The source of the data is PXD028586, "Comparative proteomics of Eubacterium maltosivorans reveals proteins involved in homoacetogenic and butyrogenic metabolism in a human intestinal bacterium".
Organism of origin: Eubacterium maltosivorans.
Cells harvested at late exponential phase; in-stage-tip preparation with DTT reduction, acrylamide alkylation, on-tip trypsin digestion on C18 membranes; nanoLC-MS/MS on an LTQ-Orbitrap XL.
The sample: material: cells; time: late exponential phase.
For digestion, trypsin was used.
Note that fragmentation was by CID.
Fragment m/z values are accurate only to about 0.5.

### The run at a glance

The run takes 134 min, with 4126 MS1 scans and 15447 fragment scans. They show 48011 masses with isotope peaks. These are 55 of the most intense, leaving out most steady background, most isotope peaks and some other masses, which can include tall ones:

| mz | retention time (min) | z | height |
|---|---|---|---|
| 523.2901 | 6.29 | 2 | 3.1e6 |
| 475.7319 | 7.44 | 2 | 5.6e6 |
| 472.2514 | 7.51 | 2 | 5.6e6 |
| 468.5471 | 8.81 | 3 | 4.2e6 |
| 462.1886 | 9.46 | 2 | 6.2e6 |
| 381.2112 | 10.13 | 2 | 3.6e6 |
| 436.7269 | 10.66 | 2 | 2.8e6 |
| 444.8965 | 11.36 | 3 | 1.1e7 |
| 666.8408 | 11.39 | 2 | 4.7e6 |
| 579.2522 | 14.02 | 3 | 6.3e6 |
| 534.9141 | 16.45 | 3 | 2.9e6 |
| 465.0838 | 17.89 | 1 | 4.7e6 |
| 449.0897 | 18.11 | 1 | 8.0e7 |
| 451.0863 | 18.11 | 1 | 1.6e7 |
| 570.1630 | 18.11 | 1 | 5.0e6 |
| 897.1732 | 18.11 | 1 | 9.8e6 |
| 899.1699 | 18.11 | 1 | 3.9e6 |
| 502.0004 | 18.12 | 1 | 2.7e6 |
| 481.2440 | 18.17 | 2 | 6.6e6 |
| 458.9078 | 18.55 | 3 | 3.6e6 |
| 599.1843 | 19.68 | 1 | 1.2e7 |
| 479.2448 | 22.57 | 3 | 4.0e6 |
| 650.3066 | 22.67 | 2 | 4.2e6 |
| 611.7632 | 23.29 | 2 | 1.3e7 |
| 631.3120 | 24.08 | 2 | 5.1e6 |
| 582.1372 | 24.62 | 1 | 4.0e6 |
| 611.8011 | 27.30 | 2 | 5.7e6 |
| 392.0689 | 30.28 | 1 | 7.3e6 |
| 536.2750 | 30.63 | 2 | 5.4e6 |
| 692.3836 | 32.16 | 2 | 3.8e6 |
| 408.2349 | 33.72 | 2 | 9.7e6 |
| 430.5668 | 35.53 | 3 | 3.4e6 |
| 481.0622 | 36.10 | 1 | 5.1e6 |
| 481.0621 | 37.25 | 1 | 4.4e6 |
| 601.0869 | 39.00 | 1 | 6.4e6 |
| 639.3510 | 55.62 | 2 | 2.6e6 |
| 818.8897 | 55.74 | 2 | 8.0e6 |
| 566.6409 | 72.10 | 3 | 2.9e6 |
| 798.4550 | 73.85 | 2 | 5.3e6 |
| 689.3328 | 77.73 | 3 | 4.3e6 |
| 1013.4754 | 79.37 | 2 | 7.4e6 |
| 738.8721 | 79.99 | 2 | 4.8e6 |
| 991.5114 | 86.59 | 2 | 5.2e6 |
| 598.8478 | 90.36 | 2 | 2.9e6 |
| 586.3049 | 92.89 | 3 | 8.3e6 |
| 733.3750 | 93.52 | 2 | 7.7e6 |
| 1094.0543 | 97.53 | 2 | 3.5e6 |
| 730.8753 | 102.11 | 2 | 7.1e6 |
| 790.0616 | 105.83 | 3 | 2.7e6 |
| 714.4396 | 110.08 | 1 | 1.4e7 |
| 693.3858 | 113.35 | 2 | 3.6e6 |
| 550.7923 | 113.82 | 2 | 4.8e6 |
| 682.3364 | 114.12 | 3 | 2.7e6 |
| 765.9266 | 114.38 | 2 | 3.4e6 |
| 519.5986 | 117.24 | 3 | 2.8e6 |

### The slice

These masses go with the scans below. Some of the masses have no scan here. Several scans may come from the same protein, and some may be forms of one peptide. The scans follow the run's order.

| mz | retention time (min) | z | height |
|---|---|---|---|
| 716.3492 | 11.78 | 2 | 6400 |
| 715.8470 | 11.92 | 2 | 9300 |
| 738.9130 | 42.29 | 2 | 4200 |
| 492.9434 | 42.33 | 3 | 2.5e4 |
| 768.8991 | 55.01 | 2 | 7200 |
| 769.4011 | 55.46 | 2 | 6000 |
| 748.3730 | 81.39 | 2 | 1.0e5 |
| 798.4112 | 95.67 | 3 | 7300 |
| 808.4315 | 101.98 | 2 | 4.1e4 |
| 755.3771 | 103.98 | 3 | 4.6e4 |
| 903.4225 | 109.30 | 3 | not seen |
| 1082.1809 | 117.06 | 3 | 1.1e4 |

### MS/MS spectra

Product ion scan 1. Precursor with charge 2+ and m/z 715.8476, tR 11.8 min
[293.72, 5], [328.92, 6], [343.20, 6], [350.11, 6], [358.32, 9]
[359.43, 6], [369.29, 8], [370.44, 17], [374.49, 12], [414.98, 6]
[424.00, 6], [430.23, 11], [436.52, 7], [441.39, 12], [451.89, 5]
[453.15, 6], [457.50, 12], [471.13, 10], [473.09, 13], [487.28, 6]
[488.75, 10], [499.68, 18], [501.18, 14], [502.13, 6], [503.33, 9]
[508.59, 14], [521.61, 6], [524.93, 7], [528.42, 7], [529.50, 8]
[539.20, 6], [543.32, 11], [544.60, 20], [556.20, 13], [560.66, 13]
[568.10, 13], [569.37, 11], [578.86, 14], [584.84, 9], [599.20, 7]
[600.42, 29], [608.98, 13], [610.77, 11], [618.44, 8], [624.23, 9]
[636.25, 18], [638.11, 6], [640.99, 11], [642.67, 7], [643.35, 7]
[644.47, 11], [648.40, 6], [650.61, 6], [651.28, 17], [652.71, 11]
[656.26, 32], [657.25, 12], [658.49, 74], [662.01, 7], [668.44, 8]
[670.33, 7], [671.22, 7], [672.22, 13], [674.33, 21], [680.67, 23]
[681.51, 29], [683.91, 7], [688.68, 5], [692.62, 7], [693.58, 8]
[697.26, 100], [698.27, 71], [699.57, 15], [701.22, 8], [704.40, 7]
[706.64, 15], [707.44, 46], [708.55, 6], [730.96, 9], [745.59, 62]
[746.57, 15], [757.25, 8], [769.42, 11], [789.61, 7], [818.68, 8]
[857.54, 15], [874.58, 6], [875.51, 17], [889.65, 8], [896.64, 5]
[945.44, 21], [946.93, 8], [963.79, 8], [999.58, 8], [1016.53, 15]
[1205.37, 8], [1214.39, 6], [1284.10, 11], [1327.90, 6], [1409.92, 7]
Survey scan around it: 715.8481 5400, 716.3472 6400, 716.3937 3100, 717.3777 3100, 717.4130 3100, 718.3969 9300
Best candidate: DVEAAAEAGNERAK
Match confidence: 0.99
Source protein: Acetate kinase (ackA, A0A4P9CFG8)
Assignments: 374.49: y3 | 503.33: y4 | 539.20: b6-H2O | 544.60: y11 2+ | 608.98: y12 2+ | 656.26: y6-H2O | 657.25: y6-H2O iso1 | 658.49: y13 2+ | 674.33: y6 | 745.59: y7 | 746.57: y7 iso1 | 757.25: b8 | 874.58: y8 | 945.44: y9 | 999.58: y10-NH3 | 1016.53: y10

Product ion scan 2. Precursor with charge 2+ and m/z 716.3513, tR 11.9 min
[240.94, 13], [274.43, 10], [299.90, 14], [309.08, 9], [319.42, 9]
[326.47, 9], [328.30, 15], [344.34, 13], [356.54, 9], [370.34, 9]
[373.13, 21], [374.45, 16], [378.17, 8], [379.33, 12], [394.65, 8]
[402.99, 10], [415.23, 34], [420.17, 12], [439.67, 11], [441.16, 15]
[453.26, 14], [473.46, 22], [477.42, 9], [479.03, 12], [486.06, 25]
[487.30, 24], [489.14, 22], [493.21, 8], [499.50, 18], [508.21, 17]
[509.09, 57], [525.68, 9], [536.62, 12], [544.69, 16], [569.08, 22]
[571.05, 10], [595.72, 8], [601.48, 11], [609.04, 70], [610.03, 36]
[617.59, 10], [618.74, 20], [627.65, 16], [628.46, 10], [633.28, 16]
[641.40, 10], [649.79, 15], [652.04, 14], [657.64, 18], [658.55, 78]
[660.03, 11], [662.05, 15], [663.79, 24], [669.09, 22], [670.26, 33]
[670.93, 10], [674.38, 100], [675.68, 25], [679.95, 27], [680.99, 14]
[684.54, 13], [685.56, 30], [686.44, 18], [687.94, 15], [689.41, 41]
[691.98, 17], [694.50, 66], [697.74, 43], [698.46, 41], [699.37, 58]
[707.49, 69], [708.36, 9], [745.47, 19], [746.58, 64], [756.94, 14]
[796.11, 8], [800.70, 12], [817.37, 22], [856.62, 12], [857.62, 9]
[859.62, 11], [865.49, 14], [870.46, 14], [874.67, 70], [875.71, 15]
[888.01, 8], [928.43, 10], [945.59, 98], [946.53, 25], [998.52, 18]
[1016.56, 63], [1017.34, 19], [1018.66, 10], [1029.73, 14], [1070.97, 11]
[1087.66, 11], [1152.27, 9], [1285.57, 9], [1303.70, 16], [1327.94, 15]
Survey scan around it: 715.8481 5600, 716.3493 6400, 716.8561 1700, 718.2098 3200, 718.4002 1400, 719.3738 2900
Best candidate: DVEAAAEAGNERAK picked at isotope +1
Match confidence: 0.99
Source protein: Acetate kinase (ackA, A0A4P9CFG8)
Assignments: 415.23: b4 | 473.46: y9 2+ | 509.09: y10 2+ | 609.04: y12 2+ | 658.55: y13 2+ | 674.38: y6 | 745.47: y7 | 874.67: y8 | 875.71: y8 iso1 | 928.43: b10 | 945.59: y9 | 946.53: y9 iso1 | 998.52: y10-H2O | 1016.56: y10 | 1087.66: y11

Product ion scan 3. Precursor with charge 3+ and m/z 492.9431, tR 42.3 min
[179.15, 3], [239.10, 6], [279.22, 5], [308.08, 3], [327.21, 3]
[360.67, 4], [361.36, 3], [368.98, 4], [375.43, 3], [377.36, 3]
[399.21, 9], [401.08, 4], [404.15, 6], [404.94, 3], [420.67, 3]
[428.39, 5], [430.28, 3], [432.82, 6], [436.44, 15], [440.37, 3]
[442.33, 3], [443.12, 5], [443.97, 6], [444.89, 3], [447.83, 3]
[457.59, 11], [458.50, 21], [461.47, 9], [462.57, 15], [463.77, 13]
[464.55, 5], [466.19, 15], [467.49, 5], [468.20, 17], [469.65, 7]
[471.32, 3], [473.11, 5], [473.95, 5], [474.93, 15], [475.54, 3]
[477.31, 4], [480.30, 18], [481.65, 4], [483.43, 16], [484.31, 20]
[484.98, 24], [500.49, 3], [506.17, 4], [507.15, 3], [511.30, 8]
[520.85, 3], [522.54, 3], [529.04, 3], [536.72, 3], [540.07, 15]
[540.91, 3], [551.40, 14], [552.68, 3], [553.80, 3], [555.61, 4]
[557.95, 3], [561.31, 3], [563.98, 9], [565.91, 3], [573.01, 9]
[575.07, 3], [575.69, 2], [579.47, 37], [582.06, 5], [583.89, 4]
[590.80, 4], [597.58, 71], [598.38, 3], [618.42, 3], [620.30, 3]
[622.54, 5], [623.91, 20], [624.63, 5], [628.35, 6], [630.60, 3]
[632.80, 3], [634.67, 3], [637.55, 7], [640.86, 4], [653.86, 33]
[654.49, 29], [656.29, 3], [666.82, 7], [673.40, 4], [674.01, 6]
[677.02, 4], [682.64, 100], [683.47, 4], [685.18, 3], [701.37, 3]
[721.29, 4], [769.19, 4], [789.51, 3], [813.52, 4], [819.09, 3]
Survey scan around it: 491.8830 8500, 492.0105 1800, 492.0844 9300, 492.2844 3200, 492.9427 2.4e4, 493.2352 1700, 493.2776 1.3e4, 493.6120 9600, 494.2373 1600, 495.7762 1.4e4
Best candidate: IGIDGSVVVHQPAGK
Match confidence: 0.99
Source protein: Acetate kinase (ackA, A0A4P9CFG8)
Assignments: 399.21: b4 | 436.44: y13 3+ | 468.20: y9 2+ | 480.30: b10-H2O 2+ | 511.30: y10 2+ | 540.07: y11 2+ | 597.58: y12 2+ | 653.86: y13 2+ | 682.64: y14 2+

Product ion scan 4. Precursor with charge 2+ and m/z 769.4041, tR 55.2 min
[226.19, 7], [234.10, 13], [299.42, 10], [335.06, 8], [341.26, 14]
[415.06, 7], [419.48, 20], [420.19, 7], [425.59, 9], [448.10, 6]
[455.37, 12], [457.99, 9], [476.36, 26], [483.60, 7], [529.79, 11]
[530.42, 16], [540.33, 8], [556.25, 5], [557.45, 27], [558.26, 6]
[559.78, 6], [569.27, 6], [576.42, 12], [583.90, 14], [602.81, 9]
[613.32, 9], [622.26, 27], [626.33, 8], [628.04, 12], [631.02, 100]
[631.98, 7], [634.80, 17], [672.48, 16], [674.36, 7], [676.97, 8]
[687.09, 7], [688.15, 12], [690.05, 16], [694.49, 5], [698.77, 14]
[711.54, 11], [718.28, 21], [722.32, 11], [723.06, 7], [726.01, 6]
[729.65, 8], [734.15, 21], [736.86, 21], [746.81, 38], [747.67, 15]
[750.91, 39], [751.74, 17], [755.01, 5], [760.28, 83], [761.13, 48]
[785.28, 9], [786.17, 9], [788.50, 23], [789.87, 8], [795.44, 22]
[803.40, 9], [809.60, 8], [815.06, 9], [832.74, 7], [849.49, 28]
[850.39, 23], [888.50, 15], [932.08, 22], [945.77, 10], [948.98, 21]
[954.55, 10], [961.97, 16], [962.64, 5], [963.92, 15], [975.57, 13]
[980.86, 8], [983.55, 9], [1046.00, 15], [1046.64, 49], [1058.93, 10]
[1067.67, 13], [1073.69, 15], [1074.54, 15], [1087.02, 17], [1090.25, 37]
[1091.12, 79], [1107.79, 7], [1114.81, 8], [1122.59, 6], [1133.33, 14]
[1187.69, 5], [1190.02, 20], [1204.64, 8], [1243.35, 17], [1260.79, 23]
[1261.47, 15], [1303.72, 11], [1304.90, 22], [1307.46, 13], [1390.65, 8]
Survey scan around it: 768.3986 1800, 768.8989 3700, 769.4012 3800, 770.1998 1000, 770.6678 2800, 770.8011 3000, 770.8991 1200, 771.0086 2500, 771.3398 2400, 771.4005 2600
Best candidate: YLGIQLDEEKNSK picked at isotope +1
Match confidence: 0.99
Source protein: Acetate kinase (ackA, A0A4P9CFG8)
Assignments: 234.10: y2 | 419.48: a4 | 476.36: y4 | 557.45: b5-H2O | 631.02: y11 2+ | 760.28: prec-H2O 2+ | 803.40: b7 | 849.49: y7 | 962.64: y8 | 1090.25: y9 | 1260.79: y11 | 1303.72: b11 | 1390.65: b12

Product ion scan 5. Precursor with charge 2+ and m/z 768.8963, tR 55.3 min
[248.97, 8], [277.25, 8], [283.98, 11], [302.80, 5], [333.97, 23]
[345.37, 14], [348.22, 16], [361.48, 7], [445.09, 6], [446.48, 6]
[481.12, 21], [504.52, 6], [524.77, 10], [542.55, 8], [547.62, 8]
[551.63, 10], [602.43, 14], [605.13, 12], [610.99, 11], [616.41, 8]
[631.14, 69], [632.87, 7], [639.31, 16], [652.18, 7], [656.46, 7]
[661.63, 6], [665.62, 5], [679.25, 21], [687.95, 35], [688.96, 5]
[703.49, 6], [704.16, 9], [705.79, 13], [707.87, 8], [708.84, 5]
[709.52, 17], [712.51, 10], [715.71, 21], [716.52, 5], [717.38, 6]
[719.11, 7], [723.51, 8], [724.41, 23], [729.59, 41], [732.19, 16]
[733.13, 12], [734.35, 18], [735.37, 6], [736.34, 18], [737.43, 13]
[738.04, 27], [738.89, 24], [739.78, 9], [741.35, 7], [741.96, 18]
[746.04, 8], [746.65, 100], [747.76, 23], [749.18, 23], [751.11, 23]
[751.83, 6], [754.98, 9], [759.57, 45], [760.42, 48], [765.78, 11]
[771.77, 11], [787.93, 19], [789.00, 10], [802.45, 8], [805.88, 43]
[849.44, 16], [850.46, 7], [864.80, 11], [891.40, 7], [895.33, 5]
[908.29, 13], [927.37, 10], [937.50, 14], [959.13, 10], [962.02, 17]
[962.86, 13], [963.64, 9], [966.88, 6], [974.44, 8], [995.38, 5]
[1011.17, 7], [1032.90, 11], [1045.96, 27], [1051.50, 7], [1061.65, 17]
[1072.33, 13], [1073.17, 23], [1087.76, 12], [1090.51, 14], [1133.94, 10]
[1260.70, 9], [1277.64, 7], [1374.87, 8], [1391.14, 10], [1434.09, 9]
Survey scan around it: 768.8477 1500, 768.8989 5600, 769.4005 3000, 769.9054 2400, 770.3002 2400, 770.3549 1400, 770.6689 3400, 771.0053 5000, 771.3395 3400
Best candidate: YLGIQLDEEKNSK
Match confidence: 0.99
Source protein: Acetate kinase (ackA, A0A4P9CFG8)
Assignments: 248.97: a2 | 277.25: b2 | 333.97: b3 | 348.22: y3 | 602.43: y10 2+ | 605.13: y5 | 631.14: y11 2+ | 717.38: y6-NH3 | 734.35: y6 | 735.37: y6 iso1 | 759.57: prec-H2O 2+ | 849.44: y7 | 850.46: y7 iso1 | 1090.51: y9 | 1260.70: y11

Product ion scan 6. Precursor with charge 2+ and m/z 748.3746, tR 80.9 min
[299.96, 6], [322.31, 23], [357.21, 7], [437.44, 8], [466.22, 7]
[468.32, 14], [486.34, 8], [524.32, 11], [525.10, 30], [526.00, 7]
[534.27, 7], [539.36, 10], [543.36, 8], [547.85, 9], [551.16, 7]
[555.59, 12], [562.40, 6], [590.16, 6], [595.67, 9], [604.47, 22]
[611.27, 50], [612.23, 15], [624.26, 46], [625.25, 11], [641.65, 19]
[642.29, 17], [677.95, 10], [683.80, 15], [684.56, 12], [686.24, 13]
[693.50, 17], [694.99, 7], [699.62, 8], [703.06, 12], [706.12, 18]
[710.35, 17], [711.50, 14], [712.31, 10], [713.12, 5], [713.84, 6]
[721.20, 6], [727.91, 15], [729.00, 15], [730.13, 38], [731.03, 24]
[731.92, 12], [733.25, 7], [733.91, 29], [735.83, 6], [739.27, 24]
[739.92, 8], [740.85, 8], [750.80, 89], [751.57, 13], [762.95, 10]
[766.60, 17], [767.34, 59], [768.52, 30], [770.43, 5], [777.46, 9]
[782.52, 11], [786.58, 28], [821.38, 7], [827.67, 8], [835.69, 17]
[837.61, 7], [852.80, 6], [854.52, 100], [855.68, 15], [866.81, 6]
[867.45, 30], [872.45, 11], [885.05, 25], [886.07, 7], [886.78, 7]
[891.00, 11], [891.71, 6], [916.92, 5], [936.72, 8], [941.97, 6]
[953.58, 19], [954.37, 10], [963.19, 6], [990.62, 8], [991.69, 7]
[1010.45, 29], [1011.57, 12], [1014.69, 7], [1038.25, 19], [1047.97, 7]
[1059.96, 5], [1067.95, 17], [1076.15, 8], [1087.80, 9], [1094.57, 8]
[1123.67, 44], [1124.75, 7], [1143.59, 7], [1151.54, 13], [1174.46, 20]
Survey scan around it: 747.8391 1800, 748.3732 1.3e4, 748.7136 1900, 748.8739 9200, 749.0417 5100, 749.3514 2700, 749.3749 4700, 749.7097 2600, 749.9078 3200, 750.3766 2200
Best candidate: ESGVLGVSGVSSDFR
Match confidence: 0.99
Source protein: Acetate kinase (ackA, A0A4P9CFG8)
Assignments: 322.31: y2 | 468.32: b5-H2O | 486.34: b5 | 524.32: y4 | 525.10: b6-H2O | 526.00: b6-H2O iso1 | 543.36: b6 | 562.40: y11 2+ | 611.27: y5 | 612.23: y5 iso1 | 624.26: b7-H2O | 625.25: b7-H2O iso1 | 642.29: b7 | 683.80: y14 2+ | 710.35: y6 | 739.27: prec-H2O 2+ | 767.34: y7 | 768.52: y7 iso1 | 786.58: b9 | 854.52: y8 | 855.68: y8 iso1 | 867.45: b10-H2O | 953.58: y9 | 1010.45: y10 | 1011.57: y10 iso1 | 1123.67: y11 | 1124.75: y11 iso1 | 1174.46: b13

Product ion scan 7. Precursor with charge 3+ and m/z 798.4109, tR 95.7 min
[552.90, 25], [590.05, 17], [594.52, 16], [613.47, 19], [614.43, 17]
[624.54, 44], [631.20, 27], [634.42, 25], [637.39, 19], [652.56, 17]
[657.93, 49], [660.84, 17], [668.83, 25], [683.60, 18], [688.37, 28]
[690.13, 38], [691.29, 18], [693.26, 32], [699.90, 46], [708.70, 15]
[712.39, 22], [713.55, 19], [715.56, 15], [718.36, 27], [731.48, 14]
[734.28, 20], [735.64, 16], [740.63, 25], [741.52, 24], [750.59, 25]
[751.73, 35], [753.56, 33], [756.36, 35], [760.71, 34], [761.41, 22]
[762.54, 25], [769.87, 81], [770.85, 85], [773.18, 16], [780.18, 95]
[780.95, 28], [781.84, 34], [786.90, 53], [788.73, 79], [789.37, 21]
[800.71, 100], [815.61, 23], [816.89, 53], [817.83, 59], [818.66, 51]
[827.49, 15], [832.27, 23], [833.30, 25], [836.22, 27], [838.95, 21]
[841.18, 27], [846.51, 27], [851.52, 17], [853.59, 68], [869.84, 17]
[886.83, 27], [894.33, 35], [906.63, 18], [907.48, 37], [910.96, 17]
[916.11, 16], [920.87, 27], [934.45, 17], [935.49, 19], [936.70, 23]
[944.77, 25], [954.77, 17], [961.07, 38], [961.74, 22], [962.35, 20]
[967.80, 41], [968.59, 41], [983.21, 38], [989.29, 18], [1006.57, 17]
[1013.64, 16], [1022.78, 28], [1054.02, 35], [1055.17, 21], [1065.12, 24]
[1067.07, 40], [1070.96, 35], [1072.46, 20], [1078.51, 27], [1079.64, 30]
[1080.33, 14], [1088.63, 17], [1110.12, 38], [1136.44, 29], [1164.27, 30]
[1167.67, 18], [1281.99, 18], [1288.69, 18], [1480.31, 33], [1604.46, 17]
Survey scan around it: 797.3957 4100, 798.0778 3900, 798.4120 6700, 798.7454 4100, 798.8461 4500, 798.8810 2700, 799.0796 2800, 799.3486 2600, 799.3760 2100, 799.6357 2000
Best candidate: KMEDC(+71.04)SELAPLHNPANLIGIR picked at isotope +1
Match confidence: 0.98
Source protein: Acetate kinase (ackA, A0A4P9CFG8)
Assignments: 552.90: y10 2+ | 657.93: y12 2+ | 693.26: y13 2+ | 756.36: y7 | 853.59: y8 | 894.33: b7 | 967.80: y9 or b17 2+ | 1067.07: y19 2+ | 1078.51: b9 | 1288.69: b11

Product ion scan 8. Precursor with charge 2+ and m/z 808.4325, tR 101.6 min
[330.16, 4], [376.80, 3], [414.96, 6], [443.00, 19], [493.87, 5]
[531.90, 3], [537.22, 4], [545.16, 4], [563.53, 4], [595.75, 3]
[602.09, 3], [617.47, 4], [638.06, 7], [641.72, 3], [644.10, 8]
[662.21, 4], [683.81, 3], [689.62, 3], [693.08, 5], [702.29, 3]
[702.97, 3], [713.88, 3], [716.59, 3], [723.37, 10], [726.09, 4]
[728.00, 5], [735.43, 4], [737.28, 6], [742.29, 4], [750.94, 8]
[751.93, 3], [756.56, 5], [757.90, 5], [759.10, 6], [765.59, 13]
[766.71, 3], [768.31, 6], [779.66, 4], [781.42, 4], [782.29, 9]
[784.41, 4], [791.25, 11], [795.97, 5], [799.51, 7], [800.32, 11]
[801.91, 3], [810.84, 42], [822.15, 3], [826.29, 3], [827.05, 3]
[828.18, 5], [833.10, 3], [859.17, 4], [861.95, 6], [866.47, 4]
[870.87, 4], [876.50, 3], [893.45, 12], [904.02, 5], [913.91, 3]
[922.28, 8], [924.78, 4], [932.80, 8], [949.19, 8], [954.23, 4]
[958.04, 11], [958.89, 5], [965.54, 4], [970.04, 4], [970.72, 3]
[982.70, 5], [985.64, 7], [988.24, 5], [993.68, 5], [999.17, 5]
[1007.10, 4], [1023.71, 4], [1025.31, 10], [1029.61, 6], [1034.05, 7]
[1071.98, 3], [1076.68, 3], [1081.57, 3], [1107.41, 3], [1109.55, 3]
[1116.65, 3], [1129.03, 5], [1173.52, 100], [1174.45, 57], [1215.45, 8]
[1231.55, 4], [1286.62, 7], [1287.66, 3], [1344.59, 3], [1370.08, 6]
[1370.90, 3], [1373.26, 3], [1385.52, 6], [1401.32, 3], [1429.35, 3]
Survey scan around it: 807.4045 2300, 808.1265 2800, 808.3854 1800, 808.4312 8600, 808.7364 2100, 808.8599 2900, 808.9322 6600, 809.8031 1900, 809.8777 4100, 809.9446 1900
Best candidate: VMVIPTNEELMIAR
Match confidence: 0.99
Source protein: Acetate kinase (ackA, A0A4P9CFG8)
Assignments: 330.16: b3 | 443.00: b4 | 644.10: y11 2+ | 737.28: b7-H2O | 800.32: prec-NH3 2+ | 1173.52: y10 | 1174.45: y10 iso1 | 1286.62: y11 | 1287.66: y11 iso1

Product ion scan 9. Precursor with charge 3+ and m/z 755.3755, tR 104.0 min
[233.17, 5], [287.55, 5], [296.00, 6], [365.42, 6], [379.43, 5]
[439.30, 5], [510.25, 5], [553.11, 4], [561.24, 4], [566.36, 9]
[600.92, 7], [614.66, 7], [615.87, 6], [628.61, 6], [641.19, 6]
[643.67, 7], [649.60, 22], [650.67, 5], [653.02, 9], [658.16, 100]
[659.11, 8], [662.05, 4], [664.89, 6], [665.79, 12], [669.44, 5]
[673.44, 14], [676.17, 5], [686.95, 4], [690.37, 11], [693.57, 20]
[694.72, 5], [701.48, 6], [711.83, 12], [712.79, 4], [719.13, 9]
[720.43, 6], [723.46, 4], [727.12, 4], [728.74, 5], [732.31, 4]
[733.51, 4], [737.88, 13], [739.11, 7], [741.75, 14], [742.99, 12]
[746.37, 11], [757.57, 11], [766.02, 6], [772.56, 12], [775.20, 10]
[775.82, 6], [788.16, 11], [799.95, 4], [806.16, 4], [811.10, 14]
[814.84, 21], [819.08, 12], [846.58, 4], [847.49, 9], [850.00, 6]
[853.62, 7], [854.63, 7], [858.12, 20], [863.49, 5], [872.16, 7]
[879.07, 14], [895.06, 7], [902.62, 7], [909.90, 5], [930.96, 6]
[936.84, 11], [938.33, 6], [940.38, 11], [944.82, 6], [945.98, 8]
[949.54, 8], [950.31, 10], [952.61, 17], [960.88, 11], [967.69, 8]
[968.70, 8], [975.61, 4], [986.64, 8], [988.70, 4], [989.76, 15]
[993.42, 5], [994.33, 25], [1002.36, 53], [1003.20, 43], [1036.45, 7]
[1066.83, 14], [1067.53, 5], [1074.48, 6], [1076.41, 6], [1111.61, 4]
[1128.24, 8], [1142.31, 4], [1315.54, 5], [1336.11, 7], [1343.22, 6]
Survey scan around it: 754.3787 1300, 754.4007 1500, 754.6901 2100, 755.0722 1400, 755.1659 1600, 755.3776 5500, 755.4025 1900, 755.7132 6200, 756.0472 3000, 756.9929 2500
Best candidate: MEDC(+71.04)SELAPLHNPANLIGIR
Match confidence: 0.99
Source protein: Acetate kinase (ackA, A0A4P9CFG8)
Assignments: 233.17: a2 | 649.60: b11 2+ or y12-NH3 2+ | 658.16: y12 2+ | 693.57: y13 2+ | 711.83: y19 3+ | 814.84: y15 2+ | 847.49: b15 2+ | 853.62: y8 | 858.12: y16 2+ | 950.31: b8 | 960.88: b17 2+ | 967.69: y9 | 1002.36: y18 2+

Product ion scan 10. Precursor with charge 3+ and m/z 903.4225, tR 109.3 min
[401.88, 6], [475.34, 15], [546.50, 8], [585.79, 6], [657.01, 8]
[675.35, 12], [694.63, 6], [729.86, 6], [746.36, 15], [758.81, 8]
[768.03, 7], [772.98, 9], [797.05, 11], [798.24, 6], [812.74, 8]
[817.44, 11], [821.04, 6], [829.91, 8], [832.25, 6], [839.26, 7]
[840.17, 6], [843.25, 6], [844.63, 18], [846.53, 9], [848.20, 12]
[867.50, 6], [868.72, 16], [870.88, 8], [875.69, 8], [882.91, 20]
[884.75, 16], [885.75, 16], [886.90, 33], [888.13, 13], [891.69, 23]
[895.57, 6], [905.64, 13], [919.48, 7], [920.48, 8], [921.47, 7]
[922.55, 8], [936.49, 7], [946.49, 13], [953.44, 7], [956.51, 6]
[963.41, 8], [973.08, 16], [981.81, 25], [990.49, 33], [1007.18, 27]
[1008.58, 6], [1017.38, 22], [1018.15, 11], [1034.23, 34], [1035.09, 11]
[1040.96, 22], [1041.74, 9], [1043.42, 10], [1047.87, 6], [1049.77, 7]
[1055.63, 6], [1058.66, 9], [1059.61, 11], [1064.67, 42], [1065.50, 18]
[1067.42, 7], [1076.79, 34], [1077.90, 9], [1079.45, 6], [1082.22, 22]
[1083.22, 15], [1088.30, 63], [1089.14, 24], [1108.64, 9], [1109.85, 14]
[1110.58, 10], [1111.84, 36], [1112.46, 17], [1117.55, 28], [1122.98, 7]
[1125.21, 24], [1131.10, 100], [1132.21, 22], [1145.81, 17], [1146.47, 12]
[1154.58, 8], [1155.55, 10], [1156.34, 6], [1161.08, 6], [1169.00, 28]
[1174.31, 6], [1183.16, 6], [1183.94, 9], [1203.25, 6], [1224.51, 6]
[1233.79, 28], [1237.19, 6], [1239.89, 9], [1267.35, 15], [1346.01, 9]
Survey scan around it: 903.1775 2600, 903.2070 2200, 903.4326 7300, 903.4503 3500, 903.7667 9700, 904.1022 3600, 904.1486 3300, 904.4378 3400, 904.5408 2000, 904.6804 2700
Best candidate: ESGVLGVSGVSSDFRDVEAAAEAGNER
Match confidence: 0.90
Source protein: Acetate kinase (ackA, A0A4P9CFG8)
Assignments: 475.34: y4 | 675.35: y6 | 746.36: y7 | 768.03: y14 2+ | 797.05: b16 2+ | 817.44: y8 | 846.53: b17 2+ | 867.50: b10-H2O | 946.49: b19 2+ | 973.08: b20-H2O 2+ | 990.49: y19 2+ | 1017.38: y10 | 1034.23: y20 2+ | 1059.61: b12 | 1082.22: b22 2+ | 1108.64: b23-H2O 2+ | 1111.84: y22 2+ | 1117.55: b23 2+ | 1169.00: y23 2+ | 1203.25: b25 2+

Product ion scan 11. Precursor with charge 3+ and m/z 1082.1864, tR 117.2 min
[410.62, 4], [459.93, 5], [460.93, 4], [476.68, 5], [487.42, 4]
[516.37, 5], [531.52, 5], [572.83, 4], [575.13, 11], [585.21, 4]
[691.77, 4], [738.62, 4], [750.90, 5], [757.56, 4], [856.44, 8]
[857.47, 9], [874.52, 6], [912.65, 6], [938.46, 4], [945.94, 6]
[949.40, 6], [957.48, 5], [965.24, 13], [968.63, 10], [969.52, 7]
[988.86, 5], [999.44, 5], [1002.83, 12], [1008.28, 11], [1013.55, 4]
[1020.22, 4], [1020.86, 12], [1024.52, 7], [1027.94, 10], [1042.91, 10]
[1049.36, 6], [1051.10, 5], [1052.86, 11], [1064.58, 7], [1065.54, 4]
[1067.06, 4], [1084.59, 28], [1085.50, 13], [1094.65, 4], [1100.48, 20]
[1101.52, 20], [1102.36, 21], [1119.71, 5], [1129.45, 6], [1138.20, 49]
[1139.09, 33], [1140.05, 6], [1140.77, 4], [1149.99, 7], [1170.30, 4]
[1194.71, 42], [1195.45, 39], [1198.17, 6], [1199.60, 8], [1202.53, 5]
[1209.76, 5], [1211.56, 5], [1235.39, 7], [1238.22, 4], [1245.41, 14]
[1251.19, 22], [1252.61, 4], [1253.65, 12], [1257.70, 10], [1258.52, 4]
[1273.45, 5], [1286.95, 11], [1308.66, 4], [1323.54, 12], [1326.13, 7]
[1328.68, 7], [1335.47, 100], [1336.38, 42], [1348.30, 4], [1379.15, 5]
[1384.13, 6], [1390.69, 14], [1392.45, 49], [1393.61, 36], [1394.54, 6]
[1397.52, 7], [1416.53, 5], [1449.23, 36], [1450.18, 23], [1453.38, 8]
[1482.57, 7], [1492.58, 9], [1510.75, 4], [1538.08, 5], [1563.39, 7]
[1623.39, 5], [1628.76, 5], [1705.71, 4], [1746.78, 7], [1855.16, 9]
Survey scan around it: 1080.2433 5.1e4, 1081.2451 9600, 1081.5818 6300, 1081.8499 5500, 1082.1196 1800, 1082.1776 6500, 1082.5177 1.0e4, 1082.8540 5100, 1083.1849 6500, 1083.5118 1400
Best candidate: C(+71.04)GDIDPAIIPFLC(+71.04)DKGYTVDQVNTMMNK picked at isotope +1
Match confidence: 0.90
Source protein: Acetate kinase (ackA, A0A4P9CFG8)
Assignments: 575.13: b5 | 856.44: b8 | 965.24: y8 | 1138.20: y19 2+ | 1194.71: y20 2+ | 1251.19: y21 2+ | 1253.65: b22 2+ | 1286.95: y22 2+ | 1308.66: b12-H2O | 1335.47: y23 2+ | 1392.45: y24 2+ | 1449.23: y25 2+ | 1492.58: b26 2+ | 1628.76: y14

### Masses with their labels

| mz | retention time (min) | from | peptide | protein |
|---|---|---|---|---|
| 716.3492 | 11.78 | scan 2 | DVEAAAEAGNERAK picked at isotope +1 | ackA |
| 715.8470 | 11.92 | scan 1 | DVEAAAEAGNERAK | ackA |
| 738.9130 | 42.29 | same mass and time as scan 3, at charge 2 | IGIDGSVVVHQPAGK | ackA |
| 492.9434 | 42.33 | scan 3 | IGIDGSVVVHQPAGK | ackA |
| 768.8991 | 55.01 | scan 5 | YLGIQLDEEKNSK | ackA |
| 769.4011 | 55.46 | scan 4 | YLGIQLDEEKNSK picked at isotope +1 | ackA |
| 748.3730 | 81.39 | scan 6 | ESGVLGVSGVSSDFR | ackA |
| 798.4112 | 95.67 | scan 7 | KMEDC(+71.04)SELAPLHNPANLIGIR picked at isotope +1 | ackA |
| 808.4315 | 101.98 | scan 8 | VMVIPTNEELMIAR | ackA |
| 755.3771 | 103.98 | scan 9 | MEDC(+71.04)SELAPLHNPANLIGIR | ackA |
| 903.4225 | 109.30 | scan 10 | ESGVLGVSGVSSDFRDVEAAAEAGNER | ackA |
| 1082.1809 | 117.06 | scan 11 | C(+71.04)GDIDPAIIPFLC(+71.04)DKGYTVDQVNTMMNK picked at isotope +1 | ackA |

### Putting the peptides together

- Scans 1, 2, 3, 4, 5, 6, 7, 8, 9, 10 and 11: 9 peptides of Acetate kinase (ackA, A0A4P9CFG8). These scans cover residues 34-48, 112-132, 242-298, 348-360 and 376-389 of its 396 residues.